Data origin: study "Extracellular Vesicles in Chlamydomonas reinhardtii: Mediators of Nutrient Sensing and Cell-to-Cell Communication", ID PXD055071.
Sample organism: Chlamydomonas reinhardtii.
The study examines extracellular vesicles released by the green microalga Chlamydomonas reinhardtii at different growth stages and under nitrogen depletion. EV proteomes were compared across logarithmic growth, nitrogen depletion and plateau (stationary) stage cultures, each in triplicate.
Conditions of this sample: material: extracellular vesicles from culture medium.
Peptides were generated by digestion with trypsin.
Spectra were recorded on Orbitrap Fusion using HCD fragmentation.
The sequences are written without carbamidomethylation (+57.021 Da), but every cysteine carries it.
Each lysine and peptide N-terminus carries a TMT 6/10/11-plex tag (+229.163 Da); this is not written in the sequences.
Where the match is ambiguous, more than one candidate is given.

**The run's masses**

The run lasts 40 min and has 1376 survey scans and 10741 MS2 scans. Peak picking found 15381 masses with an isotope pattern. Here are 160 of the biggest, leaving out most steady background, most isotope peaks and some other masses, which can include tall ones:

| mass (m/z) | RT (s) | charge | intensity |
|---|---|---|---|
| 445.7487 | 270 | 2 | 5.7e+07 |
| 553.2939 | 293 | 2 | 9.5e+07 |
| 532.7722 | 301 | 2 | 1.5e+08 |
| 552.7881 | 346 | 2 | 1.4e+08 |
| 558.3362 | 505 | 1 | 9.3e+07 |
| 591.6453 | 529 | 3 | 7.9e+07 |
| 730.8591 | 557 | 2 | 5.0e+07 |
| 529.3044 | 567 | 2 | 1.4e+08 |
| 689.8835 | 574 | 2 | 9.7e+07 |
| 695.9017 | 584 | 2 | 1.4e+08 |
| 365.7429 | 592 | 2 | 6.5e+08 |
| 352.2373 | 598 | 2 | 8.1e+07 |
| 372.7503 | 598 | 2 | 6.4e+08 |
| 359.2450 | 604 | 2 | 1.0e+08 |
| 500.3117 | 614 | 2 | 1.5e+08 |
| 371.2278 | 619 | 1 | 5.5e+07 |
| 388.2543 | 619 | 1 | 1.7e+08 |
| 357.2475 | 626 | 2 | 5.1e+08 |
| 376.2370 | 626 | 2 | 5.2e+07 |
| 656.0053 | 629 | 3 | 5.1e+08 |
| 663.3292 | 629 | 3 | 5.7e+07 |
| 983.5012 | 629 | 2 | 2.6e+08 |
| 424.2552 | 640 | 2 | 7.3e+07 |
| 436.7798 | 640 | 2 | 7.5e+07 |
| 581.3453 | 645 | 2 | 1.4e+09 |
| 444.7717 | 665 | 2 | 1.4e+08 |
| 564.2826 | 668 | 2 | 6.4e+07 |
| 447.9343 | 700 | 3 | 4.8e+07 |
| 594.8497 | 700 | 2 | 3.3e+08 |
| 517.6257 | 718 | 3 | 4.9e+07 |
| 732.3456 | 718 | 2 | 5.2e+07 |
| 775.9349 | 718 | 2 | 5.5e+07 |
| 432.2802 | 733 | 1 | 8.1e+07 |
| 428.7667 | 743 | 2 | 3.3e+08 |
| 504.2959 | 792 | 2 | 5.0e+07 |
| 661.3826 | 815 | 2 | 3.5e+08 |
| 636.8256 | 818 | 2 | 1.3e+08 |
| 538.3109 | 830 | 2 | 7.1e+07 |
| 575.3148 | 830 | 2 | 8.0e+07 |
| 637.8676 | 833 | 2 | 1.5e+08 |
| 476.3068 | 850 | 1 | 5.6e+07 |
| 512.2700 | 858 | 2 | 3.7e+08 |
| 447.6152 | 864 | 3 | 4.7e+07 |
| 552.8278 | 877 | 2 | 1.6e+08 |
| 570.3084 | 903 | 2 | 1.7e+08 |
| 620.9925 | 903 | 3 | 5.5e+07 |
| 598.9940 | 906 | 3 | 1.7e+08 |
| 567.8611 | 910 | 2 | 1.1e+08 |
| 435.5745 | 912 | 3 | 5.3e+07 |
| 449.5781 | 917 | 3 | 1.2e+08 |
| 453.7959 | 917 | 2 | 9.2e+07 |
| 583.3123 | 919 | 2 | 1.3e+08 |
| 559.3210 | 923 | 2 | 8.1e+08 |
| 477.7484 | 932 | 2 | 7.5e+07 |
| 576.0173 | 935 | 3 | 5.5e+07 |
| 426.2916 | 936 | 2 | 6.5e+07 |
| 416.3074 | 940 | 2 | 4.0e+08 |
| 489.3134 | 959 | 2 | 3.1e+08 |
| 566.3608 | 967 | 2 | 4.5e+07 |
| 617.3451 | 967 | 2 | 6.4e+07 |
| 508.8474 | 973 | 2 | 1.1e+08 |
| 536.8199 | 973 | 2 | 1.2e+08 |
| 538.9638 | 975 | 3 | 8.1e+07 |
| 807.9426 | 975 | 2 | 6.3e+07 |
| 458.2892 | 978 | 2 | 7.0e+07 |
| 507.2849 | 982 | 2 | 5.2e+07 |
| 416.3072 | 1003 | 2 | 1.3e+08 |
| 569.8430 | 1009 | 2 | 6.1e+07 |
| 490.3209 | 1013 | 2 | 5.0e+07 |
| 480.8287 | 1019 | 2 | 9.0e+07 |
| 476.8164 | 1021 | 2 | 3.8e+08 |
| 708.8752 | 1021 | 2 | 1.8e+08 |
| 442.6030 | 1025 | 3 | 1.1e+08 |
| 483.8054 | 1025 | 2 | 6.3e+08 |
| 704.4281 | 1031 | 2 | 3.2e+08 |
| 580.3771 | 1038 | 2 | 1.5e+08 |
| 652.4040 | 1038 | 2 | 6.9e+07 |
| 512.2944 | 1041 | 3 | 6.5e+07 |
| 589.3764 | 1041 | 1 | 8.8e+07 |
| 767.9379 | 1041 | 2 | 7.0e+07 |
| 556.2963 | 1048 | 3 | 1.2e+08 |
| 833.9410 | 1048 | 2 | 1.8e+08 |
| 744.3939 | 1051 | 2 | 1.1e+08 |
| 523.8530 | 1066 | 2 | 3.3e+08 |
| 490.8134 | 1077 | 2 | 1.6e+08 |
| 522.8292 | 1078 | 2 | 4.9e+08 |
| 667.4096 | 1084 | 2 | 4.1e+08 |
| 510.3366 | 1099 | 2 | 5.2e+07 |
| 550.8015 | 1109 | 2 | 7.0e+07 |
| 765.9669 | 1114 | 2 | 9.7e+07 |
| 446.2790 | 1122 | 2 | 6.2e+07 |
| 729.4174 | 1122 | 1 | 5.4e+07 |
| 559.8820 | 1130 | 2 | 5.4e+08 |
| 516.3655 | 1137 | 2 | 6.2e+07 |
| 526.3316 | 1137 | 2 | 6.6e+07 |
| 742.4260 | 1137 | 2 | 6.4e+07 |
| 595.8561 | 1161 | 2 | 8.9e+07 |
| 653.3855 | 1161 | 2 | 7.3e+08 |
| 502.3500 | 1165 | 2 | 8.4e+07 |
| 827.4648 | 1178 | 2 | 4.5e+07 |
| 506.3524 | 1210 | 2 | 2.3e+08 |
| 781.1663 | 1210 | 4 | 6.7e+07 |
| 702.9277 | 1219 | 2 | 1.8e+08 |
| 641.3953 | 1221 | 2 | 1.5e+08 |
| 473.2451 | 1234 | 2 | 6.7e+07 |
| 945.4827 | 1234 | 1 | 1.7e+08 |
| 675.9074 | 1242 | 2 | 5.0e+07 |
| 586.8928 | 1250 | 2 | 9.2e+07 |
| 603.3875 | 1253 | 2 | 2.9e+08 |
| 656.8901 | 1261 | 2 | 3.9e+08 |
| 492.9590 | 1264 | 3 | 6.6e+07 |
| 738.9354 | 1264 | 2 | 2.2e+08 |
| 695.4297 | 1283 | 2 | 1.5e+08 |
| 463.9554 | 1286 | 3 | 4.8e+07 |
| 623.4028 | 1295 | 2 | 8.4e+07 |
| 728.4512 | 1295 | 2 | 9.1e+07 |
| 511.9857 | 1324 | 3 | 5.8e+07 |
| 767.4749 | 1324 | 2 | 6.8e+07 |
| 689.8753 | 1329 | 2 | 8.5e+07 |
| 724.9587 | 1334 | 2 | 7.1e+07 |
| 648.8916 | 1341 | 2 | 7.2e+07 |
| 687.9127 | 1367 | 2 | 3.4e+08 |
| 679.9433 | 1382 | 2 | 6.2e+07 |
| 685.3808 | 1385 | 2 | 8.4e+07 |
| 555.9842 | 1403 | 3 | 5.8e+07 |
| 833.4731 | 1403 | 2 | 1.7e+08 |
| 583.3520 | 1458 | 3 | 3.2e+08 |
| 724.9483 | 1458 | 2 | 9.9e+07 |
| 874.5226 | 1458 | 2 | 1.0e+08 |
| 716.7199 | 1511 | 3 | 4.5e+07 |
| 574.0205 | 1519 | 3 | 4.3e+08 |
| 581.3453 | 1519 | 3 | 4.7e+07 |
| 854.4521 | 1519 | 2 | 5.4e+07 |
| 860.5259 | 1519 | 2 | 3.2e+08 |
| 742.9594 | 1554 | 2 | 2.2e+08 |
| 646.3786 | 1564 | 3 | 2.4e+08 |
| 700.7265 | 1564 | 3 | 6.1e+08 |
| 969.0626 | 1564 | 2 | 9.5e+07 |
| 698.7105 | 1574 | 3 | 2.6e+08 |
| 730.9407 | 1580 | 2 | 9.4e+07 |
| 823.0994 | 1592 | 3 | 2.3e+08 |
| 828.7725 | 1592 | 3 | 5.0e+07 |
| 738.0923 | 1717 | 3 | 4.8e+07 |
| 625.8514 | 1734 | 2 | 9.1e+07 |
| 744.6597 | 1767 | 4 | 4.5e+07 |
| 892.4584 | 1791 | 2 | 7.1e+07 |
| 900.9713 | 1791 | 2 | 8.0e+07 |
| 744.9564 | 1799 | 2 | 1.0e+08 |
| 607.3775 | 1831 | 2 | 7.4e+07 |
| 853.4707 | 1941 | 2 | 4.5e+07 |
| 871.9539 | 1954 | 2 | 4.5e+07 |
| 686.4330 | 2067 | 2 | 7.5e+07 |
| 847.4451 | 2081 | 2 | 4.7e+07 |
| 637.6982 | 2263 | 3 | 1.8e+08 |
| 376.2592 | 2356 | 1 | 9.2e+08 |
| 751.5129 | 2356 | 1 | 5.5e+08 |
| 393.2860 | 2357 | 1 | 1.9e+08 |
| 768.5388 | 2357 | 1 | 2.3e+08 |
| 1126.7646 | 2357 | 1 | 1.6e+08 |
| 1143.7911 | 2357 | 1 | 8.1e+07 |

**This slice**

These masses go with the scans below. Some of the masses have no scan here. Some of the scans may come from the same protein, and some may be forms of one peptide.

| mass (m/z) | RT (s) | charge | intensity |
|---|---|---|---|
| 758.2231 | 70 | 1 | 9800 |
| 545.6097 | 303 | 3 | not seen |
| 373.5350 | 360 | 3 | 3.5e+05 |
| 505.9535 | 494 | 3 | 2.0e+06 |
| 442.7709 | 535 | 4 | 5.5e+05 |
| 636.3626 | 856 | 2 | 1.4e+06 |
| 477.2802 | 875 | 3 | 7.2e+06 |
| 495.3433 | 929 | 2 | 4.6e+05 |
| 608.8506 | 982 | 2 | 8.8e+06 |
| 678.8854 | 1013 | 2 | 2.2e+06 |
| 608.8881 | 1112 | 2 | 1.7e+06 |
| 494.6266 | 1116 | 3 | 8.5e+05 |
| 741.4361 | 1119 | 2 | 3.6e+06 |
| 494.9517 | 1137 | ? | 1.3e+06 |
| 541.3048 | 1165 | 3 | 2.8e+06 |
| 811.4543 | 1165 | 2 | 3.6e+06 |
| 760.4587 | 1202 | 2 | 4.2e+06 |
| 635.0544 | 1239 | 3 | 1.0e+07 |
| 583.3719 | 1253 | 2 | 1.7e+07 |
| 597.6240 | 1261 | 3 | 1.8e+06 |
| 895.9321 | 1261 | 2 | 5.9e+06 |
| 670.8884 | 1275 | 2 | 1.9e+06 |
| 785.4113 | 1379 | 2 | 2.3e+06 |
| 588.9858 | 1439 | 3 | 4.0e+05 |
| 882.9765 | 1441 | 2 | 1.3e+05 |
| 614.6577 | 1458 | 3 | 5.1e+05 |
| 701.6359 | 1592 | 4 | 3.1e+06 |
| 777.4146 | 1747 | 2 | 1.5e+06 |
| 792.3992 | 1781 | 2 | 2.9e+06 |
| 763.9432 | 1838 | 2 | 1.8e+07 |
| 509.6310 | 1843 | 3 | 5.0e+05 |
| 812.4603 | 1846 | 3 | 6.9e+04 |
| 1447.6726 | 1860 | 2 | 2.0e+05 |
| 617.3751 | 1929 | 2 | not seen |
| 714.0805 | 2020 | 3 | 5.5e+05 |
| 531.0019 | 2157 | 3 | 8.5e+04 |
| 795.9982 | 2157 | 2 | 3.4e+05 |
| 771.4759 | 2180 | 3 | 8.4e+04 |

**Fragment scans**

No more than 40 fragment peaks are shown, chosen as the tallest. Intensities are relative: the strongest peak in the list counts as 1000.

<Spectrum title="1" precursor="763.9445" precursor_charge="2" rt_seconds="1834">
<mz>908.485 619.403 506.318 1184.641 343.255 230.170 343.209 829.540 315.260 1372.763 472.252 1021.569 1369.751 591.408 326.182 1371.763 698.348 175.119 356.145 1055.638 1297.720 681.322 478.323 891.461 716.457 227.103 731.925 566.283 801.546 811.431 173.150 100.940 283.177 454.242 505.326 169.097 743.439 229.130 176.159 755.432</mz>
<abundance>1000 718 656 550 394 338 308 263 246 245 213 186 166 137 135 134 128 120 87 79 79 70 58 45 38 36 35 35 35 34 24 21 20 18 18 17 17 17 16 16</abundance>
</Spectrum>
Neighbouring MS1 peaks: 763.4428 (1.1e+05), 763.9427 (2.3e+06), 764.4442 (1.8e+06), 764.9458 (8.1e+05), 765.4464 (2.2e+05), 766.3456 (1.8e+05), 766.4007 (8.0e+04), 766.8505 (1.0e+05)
Shortlist:
- IYIPLPEEPAR, probability 99%
Fragment matches:
internal-PA	169.097
y1	175.119
internal-PE	227.103
y2-NH3	229.130
tag ion	230.170
a1	315.260
y3-NH3	326.182
y3	343.209
b1	343.255
internal-PEE	356.145
y4-H2O	454.242
y4	472.252
a2	478.323
b2	506.318
internal-PLPEE	566.283
a3	591.408
b3	619.403
y6-NH3	681.322
y6	698.348
b4	716.457
prec-NH3 2+	755.432
a5	801.546
y7	811.431
b5	829.540
y8-NH3	891.461
y8	908.485
y9	1021.569
b7	1055.638
y10	1184.641

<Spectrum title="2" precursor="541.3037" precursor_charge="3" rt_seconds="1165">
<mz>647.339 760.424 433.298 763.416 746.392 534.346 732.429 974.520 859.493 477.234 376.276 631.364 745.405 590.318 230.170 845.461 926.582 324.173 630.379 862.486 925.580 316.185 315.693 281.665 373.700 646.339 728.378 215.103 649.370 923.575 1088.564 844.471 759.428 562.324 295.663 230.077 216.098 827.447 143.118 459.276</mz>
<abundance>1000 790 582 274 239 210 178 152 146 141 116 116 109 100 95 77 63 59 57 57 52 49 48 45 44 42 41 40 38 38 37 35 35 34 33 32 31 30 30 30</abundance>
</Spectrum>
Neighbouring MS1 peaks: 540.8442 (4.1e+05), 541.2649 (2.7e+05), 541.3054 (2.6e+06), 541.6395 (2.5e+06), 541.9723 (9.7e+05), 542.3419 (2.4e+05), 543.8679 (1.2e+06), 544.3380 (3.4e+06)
Shortlist:
- SCLGIVDNTGK, probability 99%
Fragment matches:
internal-VD	215.103
internal-NT	216.098
internal-DN	230.077
tag ion	230.170
y4-H2O 2+	315.693
y4-NH3 2+	316.185
y5-NH3 2+	373.700
y1	376.276
y2	433.298
b2	477.234
y3	534.346
a3	562.324
b3	590.318
y4-H2O	630.379
y4-NH3	631.364
b4	647.339
a5	732.429
y5-H2O	745.405
y5-NH3	746.392
b5	760.424
y5	763.416
y6-H2O	844.471
y6-NH3	845.461
b6	859.493
y6	862.486
b7	974.520
b8	1088.564

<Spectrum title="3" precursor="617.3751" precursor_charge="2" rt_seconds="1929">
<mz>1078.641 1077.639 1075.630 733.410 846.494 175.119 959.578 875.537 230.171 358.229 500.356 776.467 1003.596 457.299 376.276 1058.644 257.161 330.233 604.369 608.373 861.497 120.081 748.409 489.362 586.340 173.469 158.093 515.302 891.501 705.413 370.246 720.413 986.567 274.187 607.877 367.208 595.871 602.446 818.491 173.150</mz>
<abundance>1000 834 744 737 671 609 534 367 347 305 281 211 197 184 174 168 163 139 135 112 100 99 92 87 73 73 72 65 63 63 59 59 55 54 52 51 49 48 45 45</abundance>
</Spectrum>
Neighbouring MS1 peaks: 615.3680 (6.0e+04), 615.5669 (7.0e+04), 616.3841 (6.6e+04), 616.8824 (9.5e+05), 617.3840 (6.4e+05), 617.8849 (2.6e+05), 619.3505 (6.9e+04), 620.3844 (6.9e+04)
Shortlist:
- LFEELVVR, probability 90%
Fragment matches:
F immonium	120.081
y1-NH3	158.093
y1	175.119
tag ion	230.171
y2-NH3	257.161
y2	274.187
prec-H2O 2+	608.373
a4	720.413
b4	748.409
b5	861.497
y7	891.501

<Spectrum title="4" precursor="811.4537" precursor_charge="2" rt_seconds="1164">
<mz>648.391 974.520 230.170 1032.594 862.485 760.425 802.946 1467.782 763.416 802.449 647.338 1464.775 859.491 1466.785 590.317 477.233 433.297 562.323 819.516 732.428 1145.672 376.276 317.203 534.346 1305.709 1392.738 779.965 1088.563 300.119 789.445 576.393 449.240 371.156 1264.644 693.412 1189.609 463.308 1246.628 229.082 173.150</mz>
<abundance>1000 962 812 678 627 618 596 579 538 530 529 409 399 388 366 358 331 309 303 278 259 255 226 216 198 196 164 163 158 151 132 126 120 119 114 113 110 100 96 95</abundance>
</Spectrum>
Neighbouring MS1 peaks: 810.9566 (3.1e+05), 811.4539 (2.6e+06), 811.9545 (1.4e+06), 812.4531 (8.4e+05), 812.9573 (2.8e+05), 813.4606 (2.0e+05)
Same neutral mass as scan 2, at another charge and at about the same time. Shared peaks include that scan's b6, b7, b8, y1, y2, y3, y5 and y6.
Shortlist:
- SCLGIVDNTGK, probability 99%
Fragment matches:
tag ion	230.170
b1	317.203
y1	376.276
y2	433.297
a2	449.240
b2	477.233
y3	534.346
a3	562.323
b3	590.317
b4	647.338
y4	648.391
a5	732.428
b5	760.425
y5	763.416
prec-H2O 2+	802.449
prec-NH3 2+	802.946
b6	859.491
y6	862.485
b7	974.520
y8	1032.594
b8	1088.563
y9	1145.672
b9	1189.609
b10	1246.628
y10	1305.709

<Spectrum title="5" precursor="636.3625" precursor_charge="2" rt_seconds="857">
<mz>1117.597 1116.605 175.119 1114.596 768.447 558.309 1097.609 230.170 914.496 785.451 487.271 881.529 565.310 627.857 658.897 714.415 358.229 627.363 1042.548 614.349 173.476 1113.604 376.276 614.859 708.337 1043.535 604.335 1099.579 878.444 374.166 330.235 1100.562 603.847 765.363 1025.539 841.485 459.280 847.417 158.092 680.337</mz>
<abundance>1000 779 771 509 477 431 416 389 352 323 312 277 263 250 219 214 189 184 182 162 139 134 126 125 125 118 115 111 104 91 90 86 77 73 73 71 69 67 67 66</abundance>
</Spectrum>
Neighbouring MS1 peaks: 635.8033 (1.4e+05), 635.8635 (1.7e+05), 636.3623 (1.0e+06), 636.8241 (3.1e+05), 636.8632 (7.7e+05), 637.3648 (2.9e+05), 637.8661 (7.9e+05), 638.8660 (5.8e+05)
Shortlist:
- QEAPLITDR, probability 99%
Fragment matches:
y1-NH3	158.092
y1	175.119
tag ion	230.170
a1	330.235
b1	358.229
y3-NH3	374.166
a2	459.280
b2	487.271
b3	558.309
y6	714.415
b5	768.447
y7	785.451
b6	881.529
y8	914.496
b8	1097.609
Looks chimeric with: YAEDGLYGR, charge 2, m/z 636.83; its peaks: y5 565.310, y6 680.337, b4 708.337, b5 765.363, b6 878.444

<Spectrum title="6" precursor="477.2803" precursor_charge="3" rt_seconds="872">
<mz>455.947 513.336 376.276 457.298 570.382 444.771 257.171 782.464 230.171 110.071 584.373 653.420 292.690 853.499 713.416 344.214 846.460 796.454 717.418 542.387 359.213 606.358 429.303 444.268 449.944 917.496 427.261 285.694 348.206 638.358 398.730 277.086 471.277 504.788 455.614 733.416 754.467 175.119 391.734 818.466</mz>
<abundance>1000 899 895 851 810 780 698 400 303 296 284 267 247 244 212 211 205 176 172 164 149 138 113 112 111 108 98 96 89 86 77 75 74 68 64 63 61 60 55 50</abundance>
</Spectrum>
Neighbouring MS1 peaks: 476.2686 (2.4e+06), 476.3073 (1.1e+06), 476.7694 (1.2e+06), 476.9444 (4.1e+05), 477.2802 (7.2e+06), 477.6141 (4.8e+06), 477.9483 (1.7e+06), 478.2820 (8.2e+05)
Shortlist:
- NLIM(ox)EAHK, probability 99%
Fragment matches:
H immonium	110.071
tag ion	230.171
y2 2+	257.171
internal-M(ox)E	277.086
y3 2+	292.690
b1	344.214
y4-H2O 2+	348.206
y1	376.276
a2	429.303
prec-CH4SO 3+	455.947
b2	457.298
prec-H2O 3+	471.277
y2	513.336
a3	542.387
b3	570.382
y3	584.373
b4-CH4SO	653.420
y4	713.416
b4	717.418
b5-CH4SO	782.464
y5-CH4SO	796.454
a5	818.466
b5	846.460
b6-CH4SO	853.499
b6	917.496

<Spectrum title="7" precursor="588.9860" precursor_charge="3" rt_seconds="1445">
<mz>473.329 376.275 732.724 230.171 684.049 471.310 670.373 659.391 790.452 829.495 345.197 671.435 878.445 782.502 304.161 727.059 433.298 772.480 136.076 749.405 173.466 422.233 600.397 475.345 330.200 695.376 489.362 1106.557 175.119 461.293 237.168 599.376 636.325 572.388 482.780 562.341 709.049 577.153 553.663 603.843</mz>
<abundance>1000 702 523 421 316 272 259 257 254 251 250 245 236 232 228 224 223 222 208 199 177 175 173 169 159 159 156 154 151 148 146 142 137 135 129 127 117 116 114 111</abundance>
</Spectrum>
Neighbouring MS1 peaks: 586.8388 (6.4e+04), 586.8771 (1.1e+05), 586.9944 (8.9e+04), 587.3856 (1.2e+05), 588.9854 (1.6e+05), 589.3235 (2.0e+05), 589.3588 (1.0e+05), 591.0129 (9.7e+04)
Shortlist:
- EYNLELDPEGK, probability 99%
Fragment matches:
Y immonium	136.076
tag ion	230.171
y4 2+	330.200
y1	376.275
y2	433.298
y3	562.341
b3	636.325
y4	659.391
b4	749.405
b5	878.445
b7	1106.557

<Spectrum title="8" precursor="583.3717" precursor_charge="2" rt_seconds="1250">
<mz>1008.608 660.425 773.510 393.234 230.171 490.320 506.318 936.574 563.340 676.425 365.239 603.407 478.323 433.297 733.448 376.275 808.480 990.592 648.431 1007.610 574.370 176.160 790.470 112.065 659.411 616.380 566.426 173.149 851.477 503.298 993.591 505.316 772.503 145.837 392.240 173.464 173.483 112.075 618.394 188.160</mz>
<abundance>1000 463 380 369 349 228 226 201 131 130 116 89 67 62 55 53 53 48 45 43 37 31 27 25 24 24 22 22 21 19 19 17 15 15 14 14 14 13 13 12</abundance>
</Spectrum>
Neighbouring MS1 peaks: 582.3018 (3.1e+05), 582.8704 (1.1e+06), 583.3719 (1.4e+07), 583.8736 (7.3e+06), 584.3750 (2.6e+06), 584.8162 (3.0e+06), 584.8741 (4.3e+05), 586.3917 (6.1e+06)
Shortlist:
- YIGLGGK, probability 99%
Fragment matches:
tag ion	230.171
a1	365.239
y1	376.275
b1	393.234
y2	433.297
a2	478.323
y3	490.320
b2	506.318
b3	563.340
prec-H2O 2+	574.370
y4	603.407
a4	648.431
y5	660.425
b4	676.425
b5	733.448
y6	773.510
b6	790.470

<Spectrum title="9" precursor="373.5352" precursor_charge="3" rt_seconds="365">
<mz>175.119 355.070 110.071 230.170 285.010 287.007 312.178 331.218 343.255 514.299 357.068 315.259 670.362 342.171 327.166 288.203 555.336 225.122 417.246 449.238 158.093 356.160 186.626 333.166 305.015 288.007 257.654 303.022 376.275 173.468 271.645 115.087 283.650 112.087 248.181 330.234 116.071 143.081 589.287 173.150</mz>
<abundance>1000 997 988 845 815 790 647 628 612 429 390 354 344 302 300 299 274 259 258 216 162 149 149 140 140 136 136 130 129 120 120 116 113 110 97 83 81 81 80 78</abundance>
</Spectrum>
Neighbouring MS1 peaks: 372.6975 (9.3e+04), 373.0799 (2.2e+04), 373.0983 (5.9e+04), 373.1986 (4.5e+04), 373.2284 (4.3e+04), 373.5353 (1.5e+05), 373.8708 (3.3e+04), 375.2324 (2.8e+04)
Shortlist:
- LPDDHHR, probability 95%
Fragment matches:
H immonium	110.071
R-NH3 immonium	112.087
y1-NH3	158.093
y1	175.119
y3 2+	225.122
tag ion	230.170
y2	312.178
a1	315.259
b1	343.255
y3	449.238
b3	555.336
b4	670.362

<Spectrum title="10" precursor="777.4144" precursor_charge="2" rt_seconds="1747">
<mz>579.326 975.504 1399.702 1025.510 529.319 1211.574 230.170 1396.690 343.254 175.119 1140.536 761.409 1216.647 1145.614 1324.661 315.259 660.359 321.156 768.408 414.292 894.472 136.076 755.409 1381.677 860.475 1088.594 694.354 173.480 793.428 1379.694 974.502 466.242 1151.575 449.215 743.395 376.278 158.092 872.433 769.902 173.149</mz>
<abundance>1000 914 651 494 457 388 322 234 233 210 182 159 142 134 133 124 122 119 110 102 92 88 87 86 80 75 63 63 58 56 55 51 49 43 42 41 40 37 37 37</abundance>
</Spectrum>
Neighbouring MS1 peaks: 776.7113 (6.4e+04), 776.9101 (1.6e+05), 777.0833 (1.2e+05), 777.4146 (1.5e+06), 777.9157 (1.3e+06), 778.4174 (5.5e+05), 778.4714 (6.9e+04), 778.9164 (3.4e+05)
Shortlist:
- LADMTVDLGAYR, probability 99%
Fragment matches:
Y immonium	136.076
y1-NH3	158.092
y1	175.119
tag ion	230.170
a1	315.259
y2-NH3	321.156
b1	343.254
b2	414.292
y4-NH3	449.215
y4	466.242
b3	529.319
y5	579.326
b4	660.359
y6	694.354
b5-H2O	743.395
b5	761.409
prec-H2O 2+	768.408
y7	793.428
b6	860.475
y8	894.472
b7	975.504
y9	1025.510
b8	1088.594
y10	1140.536
b9	1145.614
y11	1211.574
b10	1216.647

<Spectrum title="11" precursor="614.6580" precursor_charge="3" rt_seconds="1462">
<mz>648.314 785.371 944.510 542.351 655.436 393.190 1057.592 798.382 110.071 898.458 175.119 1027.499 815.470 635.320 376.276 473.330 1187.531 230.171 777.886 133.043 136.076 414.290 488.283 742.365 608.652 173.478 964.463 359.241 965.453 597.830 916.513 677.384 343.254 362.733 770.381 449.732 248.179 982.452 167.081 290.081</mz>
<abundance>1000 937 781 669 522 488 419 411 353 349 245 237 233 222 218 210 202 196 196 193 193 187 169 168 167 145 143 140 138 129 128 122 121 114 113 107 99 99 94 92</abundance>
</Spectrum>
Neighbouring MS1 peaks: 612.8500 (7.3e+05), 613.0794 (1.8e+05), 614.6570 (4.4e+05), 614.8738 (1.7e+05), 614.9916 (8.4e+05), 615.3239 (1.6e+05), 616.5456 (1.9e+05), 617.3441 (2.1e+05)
Shortlist:
- LAQLCELHCEALR, probability 99%
Fragment matches:
H immonium	110.071
C(cam) immonium	133.043
y1	175.119
tag ion	230.171
internal-CE	290.081
b1	343.254
y3	359.241
y6 2+	393.190
b2	414.290
y7 2+	449.732
y4	488.283
b3	542.351
b8 2+	597.830
prec-H2O 3+	608.652
y5	648.314
b4	655.436
b10 2+	742.365
b11 2+	777.886
y6	785.371
b5	815.470
y7	898.458
a6	916.513
b6	944.510
y8	1027.499
b7	1057.592
y9	1187.531

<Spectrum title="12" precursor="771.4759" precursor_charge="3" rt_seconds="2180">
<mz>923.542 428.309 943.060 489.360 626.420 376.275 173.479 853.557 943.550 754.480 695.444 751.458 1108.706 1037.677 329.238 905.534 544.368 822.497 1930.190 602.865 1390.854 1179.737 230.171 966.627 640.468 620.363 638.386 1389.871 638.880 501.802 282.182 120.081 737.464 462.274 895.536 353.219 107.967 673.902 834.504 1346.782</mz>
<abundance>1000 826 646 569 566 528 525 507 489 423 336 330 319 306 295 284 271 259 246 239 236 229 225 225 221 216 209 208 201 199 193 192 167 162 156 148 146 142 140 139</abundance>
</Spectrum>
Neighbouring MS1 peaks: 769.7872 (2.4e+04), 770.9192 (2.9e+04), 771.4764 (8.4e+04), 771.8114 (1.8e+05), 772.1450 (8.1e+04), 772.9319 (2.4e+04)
Shortlist:
- VVPPEATPLAAALVQHLK, probability 99%
Fragment matches:
tag ion	230.171
internal-PLA	282.182
b1	329.238
internal-PLAA	353.219
y1	376.275
b2	428.309
y2	489.360
y3	626.420
y11 2+	695.444
y4-NH3	737.464
b5	751.458
y4	754.480
b6	822.497
y5	853.557
b7-H2O	905.534
b7	923.542
y16 2+	943.060
y6	966.627
y7	1037.677
y8	1108.706
y9	1179.737
b12	1346.782
y11	1389.871

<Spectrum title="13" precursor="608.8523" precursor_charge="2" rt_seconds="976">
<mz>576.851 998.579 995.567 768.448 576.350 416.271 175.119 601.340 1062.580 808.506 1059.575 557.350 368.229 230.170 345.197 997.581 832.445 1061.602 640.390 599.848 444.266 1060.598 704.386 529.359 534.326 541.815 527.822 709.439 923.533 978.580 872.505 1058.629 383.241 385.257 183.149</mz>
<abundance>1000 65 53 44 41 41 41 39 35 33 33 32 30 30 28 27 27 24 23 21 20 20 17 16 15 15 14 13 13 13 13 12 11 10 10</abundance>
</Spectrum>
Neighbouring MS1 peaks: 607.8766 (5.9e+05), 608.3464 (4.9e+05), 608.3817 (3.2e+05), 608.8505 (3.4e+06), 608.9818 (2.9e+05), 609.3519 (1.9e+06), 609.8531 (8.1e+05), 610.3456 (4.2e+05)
Shortlist:
- DVLM(ox)QPIR, probability 99%
Fragment matches:
y1	175.119
tag ion	230.170
b1	345.197
y3-NH3	368.229
y3	385.257
a2	416.271
b2	444.266
a3	529.359
b3	557.350
prec-CH4SO 2+	576.851
prec-H2O 2+	599.848
b4-CH4SO	640.390
b4	704.386
y6-CH4SO	709.439
b5-CH4SO	768.448
y7-CH4SO	808.506
b5	832.445
y7	872.505
b7-CH4SO	978.580

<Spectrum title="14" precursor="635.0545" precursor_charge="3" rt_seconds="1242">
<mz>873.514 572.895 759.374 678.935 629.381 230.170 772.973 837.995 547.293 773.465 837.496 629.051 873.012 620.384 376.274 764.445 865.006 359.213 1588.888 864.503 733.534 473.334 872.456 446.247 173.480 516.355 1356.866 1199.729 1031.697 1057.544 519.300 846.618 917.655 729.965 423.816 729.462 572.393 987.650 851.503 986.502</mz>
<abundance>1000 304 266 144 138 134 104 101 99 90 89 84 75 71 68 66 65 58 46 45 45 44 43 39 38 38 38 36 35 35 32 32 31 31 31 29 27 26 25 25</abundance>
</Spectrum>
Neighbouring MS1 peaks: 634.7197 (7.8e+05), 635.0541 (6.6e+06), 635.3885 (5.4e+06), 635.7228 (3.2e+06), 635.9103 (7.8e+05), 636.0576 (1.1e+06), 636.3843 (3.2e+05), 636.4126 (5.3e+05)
Shortlist:
- ESTPDINALKK, probability 99%
Fragment matches:
tag ion	230.170
b1	359.213
y1	376.274
y3 2+	423.816
b2	446.247
y5 2+	516.355
a3	519.300
b3	547.293
y6 2+	572.895
prec-H2O 3+	629.051
prec-NH3 3+	629.381
y8 2+	678.935
y9 2+	729.462
y9 2+ iso1	729.965
y2	733.534
b5	759.374
b10 2+	764.445
y10 2+	772.973
y3	846.618
b6	872.456
y4	917.655
b7	986.502
y5	1031.697
b8	1057.544
y8	1356.866

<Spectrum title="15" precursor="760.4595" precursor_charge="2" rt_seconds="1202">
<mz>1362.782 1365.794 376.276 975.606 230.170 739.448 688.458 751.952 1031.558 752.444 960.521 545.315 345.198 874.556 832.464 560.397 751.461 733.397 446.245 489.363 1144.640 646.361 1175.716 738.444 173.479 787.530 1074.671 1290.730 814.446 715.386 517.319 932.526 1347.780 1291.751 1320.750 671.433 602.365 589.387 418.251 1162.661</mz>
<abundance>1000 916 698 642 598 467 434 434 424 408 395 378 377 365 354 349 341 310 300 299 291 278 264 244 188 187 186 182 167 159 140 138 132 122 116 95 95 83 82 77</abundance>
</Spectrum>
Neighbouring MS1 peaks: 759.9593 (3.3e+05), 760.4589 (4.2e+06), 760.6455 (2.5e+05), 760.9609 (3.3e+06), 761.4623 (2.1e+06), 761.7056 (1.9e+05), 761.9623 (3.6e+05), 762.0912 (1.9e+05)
Shortlist:
- DTVTSVQALK, probability 99%
Fragment matches:
tag ion	230.170
b1	345.198
y1	376.276
a2	418.251
b2	446.245
y2	489.363
a3	517.319
b3	545.315
y3	560.397
b4	646.361
y4-NH3	671.433
y4	688.458
b5-H2O	715.386
b5	733.397
prec-H2O 2+	751.461
prec-NH3 2+	751.952
y5	787.530
b6-H2O	814.446
b6	832.464
y6	874.556
a7	932.526
b7	960.521
y7	975.606
b8	1031.558
y8	1074.671
b9	1144.640
y9	1175.716

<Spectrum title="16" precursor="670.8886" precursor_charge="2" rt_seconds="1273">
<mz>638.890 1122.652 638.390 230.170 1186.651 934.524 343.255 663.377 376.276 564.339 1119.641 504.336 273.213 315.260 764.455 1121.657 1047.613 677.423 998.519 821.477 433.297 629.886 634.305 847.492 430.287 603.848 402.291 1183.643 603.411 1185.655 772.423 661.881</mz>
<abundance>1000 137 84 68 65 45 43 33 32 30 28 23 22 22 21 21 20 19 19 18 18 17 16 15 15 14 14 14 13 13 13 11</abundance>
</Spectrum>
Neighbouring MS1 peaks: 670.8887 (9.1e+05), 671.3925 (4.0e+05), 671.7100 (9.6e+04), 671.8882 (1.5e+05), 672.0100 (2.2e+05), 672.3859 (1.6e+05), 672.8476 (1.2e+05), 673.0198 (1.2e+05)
Shortlist:
- LSM(ox)SLGMK, probability 90%
Fragment matches:
tag ion	230.170
a1	315.260
b1	343.255
y1	376.276
a2	402.291
b2	430.287
y3	564.339
prec-CH4SO 2+	638.890
prec-H2O 2+	661.881
y4	677.423
y5	764.455
y6-CH4SO	847.492
y7-CH4SO	934.524
y7	998.519

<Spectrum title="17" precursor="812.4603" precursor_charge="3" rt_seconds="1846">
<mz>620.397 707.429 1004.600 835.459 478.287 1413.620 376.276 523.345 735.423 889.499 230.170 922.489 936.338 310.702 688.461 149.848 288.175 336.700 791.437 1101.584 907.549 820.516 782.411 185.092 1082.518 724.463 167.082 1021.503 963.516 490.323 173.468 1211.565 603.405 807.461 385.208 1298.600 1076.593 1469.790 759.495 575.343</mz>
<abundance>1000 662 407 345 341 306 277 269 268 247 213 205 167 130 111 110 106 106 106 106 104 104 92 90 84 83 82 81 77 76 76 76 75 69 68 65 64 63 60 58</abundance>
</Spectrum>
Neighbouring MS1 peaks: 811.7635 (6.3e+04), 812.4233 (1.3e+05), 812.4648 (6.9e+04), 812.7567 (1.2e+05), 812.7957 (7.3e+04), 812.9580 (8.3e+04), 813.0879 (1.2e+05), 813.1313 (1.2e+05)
Shortlist:
- SYQQQVLSNSQALAGALAK, probability 90%
Fragment matches:
tag ion	230.170
y1	376.276
y5	688.461
y6	759.495
b6	963.516
b7	1076.593

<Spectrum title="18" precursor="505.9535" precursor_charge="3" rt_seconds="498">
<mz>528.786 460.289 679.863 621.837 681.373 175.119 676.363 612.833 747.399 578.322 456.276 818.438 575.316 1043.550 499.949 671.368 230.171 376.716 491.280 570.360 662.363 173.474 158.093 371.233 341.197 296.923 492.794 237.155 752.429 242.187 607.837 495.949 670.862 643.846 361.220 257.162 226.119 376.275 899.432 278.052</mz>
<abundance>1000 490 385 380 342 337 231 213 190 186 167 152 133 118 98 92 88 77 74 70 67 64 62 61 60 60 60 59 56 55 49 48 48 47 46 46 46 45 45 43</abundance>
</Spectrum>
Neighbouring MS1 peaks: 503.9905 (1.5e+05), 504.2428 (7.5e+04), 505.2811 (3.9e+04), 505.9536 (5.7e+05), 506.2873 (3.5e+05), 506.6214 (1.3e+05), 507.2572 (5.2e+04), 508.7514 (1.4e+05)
Shortlist:
- SRPQAATDVSVR, probability 99%
Fragment matches:
y1-NH3	158.093
y1	175.119
internal-PQ	226.119
tag ion	230.171
b2 2+	237.155
y2-NH3	257.162
b4-NH3 2+	341.197
y3	361.220
b5-NH3 2+	376.716
b2-NH3	456.276
y4	460.289
prec-H2O 3+	499.949
b8 2+	528.786
b3	570.360
y5	575.316
b9 2+	578.322
b10-H2O 2+	612.833
b10 2+	621.837
b11-H2O 2+	662.363
b11 2+	671.368
y6	676.363
y7	747.399
b5-NH3	752.429
y8	818.438
y10	1043.550

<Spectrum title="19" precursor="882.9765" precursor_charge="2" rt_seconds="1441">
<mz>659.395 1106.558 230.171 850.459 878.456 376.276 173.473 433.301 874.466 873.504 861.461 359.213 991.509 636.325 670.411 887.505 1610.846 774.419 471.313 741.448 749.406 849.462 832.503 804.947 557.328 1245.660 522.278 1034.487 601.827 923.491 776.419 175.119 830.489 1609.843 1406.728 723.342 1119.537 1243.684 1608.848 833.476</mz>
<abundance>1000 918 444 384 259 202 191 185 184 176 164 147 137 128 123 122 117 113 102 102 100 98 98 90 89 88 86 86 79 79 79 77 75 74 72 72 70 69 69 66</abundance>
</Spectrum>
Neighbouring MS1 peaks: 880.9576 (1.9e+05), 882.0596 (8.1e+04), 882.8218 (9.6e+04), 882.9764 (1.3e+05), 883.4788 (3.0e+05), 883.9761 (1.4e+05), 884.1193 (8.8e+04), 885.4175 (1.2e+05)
Same neutral mass as scan 7, at another charge and at about the same time. Recurring here: scan 7's b3, b4, b5, b7, y1, y2 and y4.
Shortlist:
- EYNLELDPEGK, probability 99%
Fragment matches:
tag ion	230.171
b1	359.213
y1	376.276
y2	433.301
b2	522.278
b3	636.325
y4	659.395
b4	749.406
y5	774.419
a5	850.459
prec-NH3 2+	874.466
b5	878.456
y6	887.505
b7	1106.558
y9	1243.684
y10	1406.728

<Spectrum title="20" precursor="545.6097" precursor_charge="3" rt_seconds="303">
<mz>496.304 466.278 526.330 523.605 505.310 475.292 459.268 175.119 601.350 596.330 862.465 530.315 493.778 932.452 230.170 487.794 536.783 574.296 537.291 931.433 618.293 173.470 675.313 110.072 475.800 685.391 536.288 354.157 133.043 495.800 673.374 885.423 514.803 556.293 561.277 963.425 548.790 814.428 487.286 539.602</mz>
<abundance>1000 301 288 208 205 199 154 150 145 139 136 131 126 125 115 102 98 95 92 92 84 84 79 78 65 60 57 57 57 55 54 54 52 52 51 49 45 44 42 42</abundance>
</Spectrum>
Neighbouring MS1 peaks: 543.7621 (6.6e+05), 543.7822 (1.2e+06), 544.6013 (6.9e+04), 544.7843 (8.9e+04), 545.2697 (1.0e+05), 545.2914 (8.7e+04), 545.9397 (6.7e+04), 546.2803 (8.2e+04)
Shortlist:
- AATGAM(ox)CQHGVQR via the M+3 peak, probability 65%
Fragment matches:
H immonium	110.072
C(cam) immonium	133.043
y1	175.119
tag ion	230.170
y4	459.268
b4	530.315
y5	596.330
b5	601.350

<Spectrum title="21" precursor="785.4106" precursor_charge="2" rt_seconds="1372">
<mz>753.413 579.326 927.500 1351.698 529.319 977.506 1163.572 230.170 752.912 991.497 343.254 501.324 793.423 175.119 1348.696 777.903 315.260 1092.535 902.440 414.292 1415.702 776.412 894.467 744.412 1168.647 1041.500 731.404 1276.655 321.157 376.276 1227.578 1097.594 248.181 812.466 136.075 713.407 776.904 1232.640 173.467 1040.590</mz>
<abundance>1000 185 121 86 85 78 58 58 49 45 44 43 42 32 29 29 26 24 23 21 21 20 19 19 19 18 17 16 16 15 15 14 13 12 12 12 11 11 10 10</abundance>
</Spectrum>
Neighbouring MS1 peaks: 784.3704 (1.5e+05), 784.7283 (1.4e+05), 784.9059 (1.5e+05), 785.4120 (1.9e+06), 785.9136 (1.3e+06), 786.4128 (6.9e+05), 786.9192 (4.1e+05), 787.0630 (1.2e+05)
Relative to scan 10, the neutral mass is about 15.99 Da heavier. Recurring here: scan 10's b1, b2, b3, y1, y5, y7 and y8. Moved by the same mass: scan 10's b7 to 991.497, b10 to 1232.640, y9 to 1041.500, y11 to 1227.578.
Shortlist:
- LADM(ox)TVDLGAYR, probability 99%
Fragment matches:
Y immonium	136.075
y1	175.119
tag ion	230.170
a1	315.260
y2-NH3	321.157
b1	343.254
b2	414.292
a3	501.324
b3	529.319
y5	579.326
b5-CH4SO	713.407
prec-CH4SO 2+	753.413
prec-H2O 2+	776.412
prec-NH3 2+	776.904
y7	793.423
y8	894.467
b7-CH4SO	927.500
y9-CH4SO	977.506
b7	991.497
b8-CH4SO	1040.590
y9	1041.500
y10-CH4SO	1092.535
y11-CH4SO	1163.572
b10-CH4SO	1168.647
y11	1227.578
b10	1232.640

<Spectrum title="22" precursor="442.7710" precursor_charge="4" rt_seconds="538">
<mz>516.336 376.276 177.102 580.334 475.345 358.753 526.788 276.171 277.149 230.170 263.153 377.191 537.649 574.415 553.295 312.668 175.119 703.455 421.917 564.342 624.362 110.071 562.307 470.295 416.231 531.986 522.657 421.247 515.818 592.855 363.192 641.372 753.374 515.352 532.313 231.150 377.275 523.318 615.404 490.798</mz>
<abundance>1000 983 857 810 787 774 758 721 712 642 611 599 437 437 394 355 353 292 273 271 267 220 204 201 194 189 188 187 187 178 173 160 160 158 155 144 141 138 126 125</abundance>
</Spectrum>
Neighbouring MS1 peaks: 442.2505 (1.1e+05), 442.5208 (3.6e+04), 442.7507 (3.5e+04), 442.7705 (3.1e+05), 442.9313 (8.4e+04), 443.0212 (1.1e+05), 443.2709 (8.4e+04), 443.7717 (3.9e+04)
Shortlist:
- TRPGPAQDAIKR, probability 99%
Fragment matches:
y1	175.119
tag ion	230.170
y4 2+	358.753
b2-NH3	470.295
y2-NH3	515.352
y7 2+	515.818
b8 2+	526.788
b11 3+	531.986
b9-H2O 2+	553.295
b9 2+	562.307
y8 2+	564.342
y9 2+	592.855
b4-NH3	624.362
y10 2+	641.372

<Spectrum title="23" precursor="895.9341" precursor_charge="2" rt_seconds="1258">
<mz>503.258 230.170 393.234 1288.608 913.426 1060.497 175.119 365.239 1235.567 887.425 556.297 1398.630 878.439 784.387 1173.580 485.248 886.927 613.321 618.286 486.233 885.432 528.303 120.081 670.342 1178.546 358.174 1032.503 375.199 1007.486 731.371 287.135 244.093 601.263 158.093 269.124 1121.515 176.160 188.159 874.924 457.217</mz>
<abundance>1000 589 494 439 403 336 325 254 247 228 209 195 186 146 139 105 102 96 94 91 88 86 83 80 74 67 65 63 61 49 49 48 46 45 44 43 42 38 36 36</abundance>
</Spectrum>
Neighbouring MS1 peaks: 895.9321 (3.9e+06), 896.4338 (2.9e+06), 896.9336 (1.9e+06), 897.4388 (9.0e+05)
Shortlist:
- YYGGNEFIDQAER, probability 99%
Fragment matches:
F immonium	120.081
y1-NH3	158.093
y1	175.119
tag ion	230.170
internal-NE	244.093
y2-NH3	287.135
y3-NH3	358.174
a1	365.239
y3	375.199
b1	393.234
y4-H2O	485.248
y4-NH3	486.233
y4	503.258
a2	528.303
b2	556.297
y5-NH3	601.263
b3	613.321
y5	618.286
b4	670.342
y6	731.371
b5	784.387
y7	878.439
a6	885.432
prec-H2O 2+	886.927
prec-NH3 2+	887.425
b6	913.426
y8	1007.486
a7	1032.503
b7	1060.497
y9	1121.515
b8	1173.580
y10	1178.546
y11	1235.567
b9	1288.608
y12	1398.630

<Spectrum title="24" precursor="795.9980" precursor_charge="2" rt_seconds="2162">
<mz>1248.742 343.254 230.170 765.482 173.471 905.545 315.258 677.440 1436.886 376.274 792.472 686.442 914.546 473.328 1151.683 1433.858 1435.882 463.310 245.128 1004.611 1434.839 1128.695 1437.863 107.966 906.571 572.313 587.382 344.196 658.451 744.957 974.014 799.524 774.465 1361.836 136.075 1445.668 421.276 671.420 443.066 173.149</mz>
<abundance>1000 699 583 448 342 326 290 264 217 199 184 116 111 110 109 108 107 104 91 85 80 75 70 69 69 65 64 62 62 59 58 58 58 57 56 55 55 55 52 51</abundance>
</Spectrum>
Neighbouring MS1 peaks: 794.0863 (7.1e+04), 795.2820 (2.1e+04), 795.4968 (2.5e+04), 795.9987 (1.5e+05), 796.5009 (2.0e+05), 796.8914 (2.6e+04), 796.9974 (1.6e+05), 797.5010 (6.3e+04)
Shortlist:
- LPFVIDTLSK, probability 99%
Fragment matches:
tag ion	230.170
internal-PF	245.128
a1	315.258
b1	343.254
internal-PFV	344.196
y1	376.274
y2	463.310
b3	587.382
a4	658.451
y4	677.440
b4	686.442
y5-H2O	774.465
y5	792.472
b5	799.524
y6	905.545
b6	914.546
y7	1004.611
b8	1128.695
y8	1151.683
y9	1248.742

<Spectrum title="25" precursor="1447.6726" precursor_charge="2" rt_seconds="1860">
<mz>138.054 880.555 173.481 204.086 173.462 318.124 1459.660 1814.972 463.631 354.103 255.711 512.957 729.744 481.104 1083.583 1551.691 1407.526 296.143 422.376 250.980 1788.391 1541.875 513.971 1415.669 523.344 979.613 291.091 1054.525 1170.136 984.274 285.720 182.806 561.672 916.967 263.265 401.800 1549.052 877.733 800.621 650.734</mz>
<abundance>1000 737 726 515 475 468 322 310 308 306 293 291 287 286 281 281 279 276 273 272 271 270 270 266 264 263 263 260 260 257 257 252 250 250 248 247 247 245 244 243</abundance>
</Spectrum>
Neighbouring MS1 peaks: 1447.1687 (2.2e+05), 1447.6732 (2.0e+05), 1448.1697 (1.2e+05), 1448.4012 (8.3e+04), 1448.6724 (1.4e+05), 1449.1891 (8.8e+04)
Shortlist: unidentified

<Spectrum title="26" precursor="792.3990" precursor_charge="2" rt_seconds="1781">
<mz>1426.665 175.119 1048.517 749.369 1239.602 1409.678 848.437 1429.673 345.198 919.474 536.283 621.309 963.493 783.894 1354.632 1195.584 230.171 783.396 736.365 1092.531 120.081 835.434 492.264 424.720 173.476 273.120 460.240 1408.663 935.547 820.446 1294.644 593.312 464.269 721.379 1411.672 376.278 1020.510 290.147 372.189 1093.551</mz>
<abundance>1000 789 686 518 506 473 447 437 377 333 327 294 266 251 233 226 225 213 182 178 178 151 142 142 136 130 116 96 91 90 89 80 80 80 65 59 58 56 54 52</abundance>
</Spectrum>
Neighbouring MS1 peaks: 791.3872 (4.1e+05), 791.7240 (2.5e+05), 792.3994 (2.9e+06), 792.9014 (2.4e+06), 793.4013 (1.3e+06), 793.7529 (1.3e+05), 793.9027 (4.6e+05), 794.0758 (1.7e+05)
Shortlist:
- DFEQVAEFVDR, probability 99%
Fragment matches:
F immonium	120.081
y1	175.119
tag ion	230.171
y2-NH3	273.120
y2	290.147
b1	345.198
y3-NH3	372.189
a2	464.269
b2	492.264
y4	536.283
a3	593.312
b3	621.309
y6	736.365
b4	749.369
prec-H2O 2+	783.396
prec-NH3 2+	783.894
a5	820.446
y7	835.434
b5	848.437
b6	919.474
y8	963.493
b7	1048.517
y9	1092.531
b8	1195.584
y10	1239.602
b9	1294.644
b10	1409.678

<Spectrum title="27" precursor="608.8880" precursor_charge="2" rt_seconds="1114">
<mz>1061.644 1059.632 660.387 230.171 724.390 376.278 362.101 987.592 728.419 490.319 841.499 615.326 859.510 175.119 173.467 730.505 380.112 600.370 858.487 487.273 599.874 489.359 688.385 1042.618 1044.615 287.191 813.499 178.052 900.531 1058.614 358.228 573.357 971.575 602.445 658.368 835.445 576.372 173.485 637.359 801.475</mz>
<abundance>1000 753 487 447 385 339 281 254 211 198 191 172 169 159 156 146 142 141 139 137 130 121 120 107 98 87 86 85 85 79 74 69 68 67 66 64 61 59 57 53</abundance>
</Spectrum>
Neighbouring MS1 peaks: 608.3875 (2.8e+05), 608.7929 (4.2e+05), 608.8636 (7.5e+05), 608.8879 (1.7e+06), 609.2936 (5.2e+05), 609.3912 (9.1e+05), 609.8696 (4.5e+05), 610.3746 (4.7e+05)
Shortlist:
- GAEQLLK, probability 99%
Fragment matches:
tag ion	230.171
b1	287.191
b2	358.228
y1	376.278
b3	487.273
y2	489.359
prec-H2O 2+	599.874
prec-NH3 2+	600.370
y3	602.445
b4	615.326
b5	728.419
y4	730.505
a6	813.499
b6	841.499

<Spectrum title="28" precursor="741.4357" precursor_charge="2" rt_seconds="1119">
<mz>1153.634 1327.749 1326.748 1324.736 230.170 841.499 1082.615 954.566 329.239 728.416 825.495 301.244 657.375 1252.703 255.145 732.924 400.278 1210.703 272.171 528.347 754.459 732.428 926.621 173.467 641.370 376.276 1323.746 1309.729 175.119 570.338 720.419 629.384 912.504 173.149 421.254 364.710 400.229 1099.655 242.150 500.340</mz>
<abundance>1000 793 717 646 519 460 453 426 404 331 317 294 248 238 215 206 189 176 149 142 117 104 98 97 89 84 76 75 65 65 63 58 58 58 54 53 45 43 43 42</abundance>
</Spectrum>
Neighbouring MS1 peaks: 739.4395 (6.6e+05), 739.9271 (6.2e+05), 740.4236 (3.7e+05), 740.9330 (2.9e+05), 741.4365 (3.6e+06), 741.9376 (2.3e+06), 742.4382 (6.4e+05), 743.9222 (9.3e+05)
Shortlist:
- VAQEALLQQPR, probability 99%
Fragment matches:
y1	175.119
tag ion	230.170
internal-LQ	242.150
y2-NH3	255.145
y2	272.171
a1	301.244
b1	329.239
y3	400.229
b2	400.278
a3	500.340
a4	629.384
y5	641.370
b4	657.375
b5	728.416
prec-H2O 2+	732.428
prec-NH3 2+	732.924
y6	754.459
y7	825.495
b6	841.499
y10	1153.634
b9	1210.703

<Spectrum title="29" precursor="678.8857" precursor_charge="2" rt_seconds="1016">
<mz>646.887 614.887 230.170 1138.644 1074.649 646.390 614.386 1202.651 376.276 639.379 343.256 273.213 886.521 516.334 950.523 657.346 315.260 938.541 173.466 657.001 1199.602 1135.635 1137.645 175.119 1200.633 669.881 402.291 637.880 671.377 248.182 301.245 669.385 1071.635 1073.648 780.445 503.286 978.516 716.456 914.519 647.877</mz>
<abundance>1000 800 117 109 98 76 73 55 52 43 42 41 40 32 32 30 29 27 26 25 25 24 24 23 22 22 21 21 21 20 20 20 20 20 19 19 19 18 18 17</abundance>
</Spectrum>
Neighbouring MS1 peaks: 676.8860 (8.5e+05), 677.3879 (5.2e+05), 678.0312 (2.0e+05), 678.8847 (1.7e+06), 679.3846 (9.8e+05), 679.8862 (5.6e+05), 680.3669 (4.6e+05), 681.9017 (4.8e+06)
Relative to scan 16, the neutral mass is about 15.99 Da heavier. Recurring here: that scan's b1 and y1. Shifted by that mass: that scan's y5 to 780.445.
Shortlist:
- LSM(ox)SLGM(ox)K, probability 90%
Fragment matches:
tag ion	230.170
a1	315.260
b1	343.256
y1	376.276
a2	402.291
y3-CH4SO	516.334
prec-CH4SO 2+	646.887
prec-H2O 2+	669.881
y5-CH4SO	716.456
y5	780.445
y7-CH4SO	950.523

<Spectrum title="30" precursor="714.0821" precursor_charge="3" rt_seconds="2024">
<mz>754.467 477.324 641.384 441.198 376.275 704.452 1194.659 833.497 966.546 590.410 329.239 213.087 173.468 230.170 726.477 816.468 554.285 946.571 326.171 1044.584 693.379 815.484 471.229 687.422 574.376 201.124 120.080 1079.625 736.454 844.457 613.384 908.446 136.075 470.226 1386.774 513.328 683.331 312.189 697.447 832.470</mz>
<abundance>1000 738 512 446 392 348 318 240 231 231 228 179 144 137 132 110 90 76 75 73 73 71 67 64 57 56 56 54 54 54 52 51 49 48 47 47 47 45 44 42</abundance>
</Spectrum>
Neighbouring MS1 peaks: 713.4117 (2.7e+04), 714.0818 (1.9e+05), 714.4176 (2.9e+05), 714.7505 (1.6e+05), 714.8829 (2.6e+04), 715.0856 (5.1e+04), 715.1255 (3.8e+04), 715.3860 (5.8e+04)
Shortlist:
- VPSQLPDLDLENLTK, probability 99%
Fragment matches:
internal-PD	213.087
tag ion	230.170
internal-LPD	326.171
b1	329.239
y1	376.275
internal-PDLD	441.198
y2	477.324
b3	513.328
internal-PDLDL	554.285
y3	590.410
a4	613.384
b4	641.384
y4-NH3	687.422
y4	704.452
a5	726.477
b5-H2O	736.454
b5	754.467
y5-H2O	815.484
y5-NH3	816.468
y5	833.497
y6	946.571
b7	966.546
y7-NH3	1044.584
b8	1079.625
b9	1194.659
y10	1386.774

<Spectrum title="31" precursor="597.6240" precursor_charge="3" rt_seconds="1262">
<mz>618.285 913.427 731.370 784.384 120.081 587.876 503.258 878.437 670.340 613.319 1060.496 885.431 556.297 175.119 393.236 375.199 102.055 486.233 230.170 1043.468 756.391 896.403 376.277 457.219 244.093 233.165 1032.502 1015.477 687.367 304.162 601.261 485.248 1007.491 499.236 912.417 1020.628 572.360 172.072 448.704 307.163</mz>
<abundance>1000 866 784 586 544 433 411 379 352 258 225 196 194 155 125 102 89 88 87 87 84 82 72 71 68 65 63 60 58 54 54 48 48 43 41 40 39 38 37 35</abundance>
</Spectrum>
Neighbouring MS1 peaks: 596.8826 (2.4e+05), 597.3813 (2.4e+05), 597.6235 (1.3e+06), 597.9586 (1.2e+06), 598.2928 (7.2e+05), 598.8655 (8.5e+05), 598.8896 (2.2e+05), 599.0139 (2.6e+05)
Same neutral mass as scan 23, in a different charge state and at about the same time. Shared peaks include that scan's b6, b7, y1, y3, y4, y5, y6 and y7.
Shortlist:
- YYGGNEFIDQAER, probability 99%
Fragment matches:
E immonium	102.055
F immonium	120.081
internal-GN	172.072
y1	175.119
tag ion	230.170
internal-NE	244.093
y2	304.162
y3	375.199
b1	393.236
y4-H2O	485.248
y4-NH3	486.233
y4	503.258
b2	556.297
y5-NH3	601.261
b3	613.319
y5	618.285
b4	670.340
y6	731.370
a5	756.391
b5	784.384
y7	878.437
a6	885.431
b6-NH3	896.403
b6	913.427
a7	1032.502
b7-NH3	1043.468
b7	1060.496

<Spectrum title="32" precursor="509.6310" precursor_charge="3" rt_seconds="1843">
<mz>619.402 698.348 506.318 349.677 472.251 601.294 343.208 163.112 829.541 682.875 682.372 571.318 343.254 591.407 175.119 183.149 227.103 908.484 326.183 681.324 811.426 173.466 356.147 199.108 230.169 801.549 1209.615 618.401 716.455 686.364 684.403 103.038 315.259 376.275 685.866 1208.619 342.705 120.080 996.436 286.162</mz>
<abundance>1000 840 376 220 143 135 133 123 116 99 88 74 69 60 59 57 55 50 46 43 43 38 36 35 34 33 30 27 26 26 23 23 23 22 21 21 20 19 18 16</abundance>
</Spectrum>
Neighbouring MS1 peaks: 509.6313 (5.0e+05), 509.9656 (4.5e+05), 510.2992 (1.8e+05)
The same neutral mass as scan 1, at another charge and at about the same time. Recurring here: scan 1's b4, b5, y1, y3, y4, y6, y7 and y8.
Shortlist:
- IYIPLPEEPAR, probability 99%
Fragment matches:
y1	175.119
internal-PE-CO	199.108
internal-PE	227.103
tag ion	230.169
a1	315.259
y3-NH3	326.183
y3	343.208
b1	343.254
y6 2+	349.677
internal-PEE	356.147
y4	472.251
b2	506.318
a3	591.407
y5	601.294
b3	619.402
y6-NH3	681.324
y6	698.348
b4	716.455
a5	801.549
y7	811.426
b5	829.541
y8	908.484

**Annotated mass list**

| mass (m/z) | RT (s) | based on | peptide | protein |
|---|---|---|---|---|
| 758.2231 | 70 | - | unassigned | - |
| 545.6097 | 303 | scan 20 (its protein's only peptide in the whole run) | AATGAM(ox)CQHGVQR via the M+3 peak (uncertain) | Uncharacterized protein (A8J383), if the peptide is right (rests on one peptide) |
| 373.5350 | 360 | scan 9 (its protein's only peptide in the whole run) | LPDDHHR | Nucleotide-diphospho-sugar transferase domain-containing protein (A0A2K3DFX7) (rests on one peptide) |
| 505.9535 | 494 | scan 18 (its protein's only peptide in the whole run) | SRPQAATDVSVR | CRAL-TRIO domain-containing protein (A0A2K3D4I8) (rests on one peptide) |
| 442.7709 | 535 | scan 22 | TRPGPAQDAIKR | Charged multivesicular body protein 5 (A0A2K3D047) |
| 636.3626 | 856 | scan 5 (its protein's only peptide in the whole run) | QEAPLITDR | psbE (rests on one peptide) |
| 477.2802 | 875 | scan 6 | NLIM(ox)EAHK | LAO1 |
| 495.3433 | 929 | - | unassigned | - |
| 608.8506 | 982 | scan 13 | DVLM(ox)QPIR | Uncharacterized protein (A8IAJ1) |
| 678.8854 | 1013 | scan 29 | LSM(ox)SLGM(ox)K | LAO1 |
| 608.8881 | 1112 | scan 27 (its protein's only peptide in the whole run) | GAEQLLK | Methyltransferase FkbM domain-containing protein (A0A2K3E2E2) (rests on one peptide) |
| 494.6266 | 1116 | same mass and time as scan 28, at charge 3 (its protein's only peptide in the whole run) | VAQEALLQQPR | Chitinase (A0A2K3E4S5) (rests on one peptide) |
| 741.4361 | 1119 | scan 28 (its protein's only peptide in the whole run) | VAQEALLQQPR | Chitinase (A0A2K3E4S5) (rests on one peptide) |
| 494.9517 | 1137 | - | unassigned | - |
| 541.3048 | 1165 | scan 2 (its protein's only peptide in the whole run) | SCLGIVDNTGK | CBS domain-containing protein (A8J5B8) (rests on one peptide) |
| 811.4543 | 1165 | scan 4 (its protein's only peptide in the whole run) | SCLGIVDNTGK | CBS domain-containing protein (A8J5B8) (rests on one peptide) |
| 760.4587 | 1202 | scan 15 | DTVTSVQALK | Charged multivesicular body protein 5 (A0A2K3D047) |
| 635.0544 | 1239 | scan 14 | ESTPDINALKK | shmt |
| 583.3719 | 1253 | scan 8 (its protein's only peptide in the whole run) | YIGLGGK | rps18 (rests on one peptide) |
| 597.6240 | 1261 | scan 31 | YYGGNEFIDQAER | shmt |
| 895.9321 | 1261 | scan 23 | YYGGNEFIDQAER | shmt |
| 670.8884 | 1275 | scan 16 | LSM(ox)SLGMK | LAO1 |
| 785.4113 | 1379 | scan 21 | LADM(ox)TVDLGAYR | LAO1 |
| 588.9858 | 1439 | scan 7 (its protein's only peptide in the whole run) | EYNLELDPEGK | Uncharacterized protein (A8J383) (rests on one peptide) |
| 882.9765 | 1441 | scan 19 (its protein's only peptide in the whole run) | EYNLELDPEGK | Uncharacterized protein (A8J383) (rests on one peptide) |
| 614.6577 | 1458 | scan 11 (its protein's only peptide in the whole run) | LAQLCELHCEALR | Methyltransferase type 11 domain-containing protein (A8IJL8) (rests on one peptide) |
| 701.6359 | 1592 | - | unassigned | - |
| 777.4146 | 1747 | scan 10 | LADMTVDLGAYR | LAO1 |
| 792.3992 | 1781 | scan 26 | DFEQVAEFVDR | shmt |
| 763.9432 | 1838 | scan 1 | IYIPLPEEPAR | Uncharacterized protein (A8IAJ1) |
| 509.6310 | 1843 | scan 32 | IYIPLPEEPAR | Uncharacterized protein (A8IAJ1) |
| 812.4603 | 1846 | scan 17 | SYQQQVLSNSQALAGALAK | shmt |
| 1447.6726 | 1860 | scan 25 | unassigned | - |
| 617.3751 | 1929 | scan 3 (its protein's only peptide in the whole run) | LFEELVVR | 1-phosphatidylinositol 4-kinase (A0A2K3DS70) (rests on one peptide) |
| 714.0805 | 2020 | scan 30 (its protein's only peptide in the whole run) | VPSQLPDLDLENLTK | Uncharacterized protein (A0A2K3DVQ5) (rests on one peptide) |
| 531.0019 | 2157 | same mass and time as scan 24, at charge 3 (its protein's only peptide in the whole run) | LPFVIDTLSK | GLB1 (rests on one peptide) |
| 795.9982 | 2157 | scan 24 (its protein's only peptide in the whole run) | LPFVIDTLSK | GLB1 (rests on one peptide) |
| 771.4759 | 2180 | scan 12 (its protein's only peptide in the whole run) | VVPPEATPLAAALVQHLK | tRNA (adenine(58)-N(1))-methyltransferase non-catalytic subunit TRM6 (A0A2K3D6S5) (rests on one peptide) |

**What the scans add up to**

- Scans 1, 13 and 32: 2 peptides of Uncharacterized protein (CHLRE_02g079300v5, A8IAJ1). These scans cover residues 290-300 and 341-348 of its 436 residues.
- Scans 6, 10, 16, 21 and 29: 3 peptides of L-amino acid oxidase catalytic subunit M[alpha] (LAO1, O04923). These scans cover residues 102-113, 167-174 and 374-381 of its 560 residues.
- Scans 14, 17, 23, 26 and 31: 4 peptides of Serine hydroxymethyltransferase (shmt, Q8W4V3). These scans cover residues 117-129, 361-379, 452-462 and 487-497 of its 520 residues.
- Scans 15 and 22: 2 peptides of Charged multivesicular body protein 5 (CHLRE_13g577950v5, A0A2K3D047). These scans cover residues 52-63 and 101-110 of its 216 residues.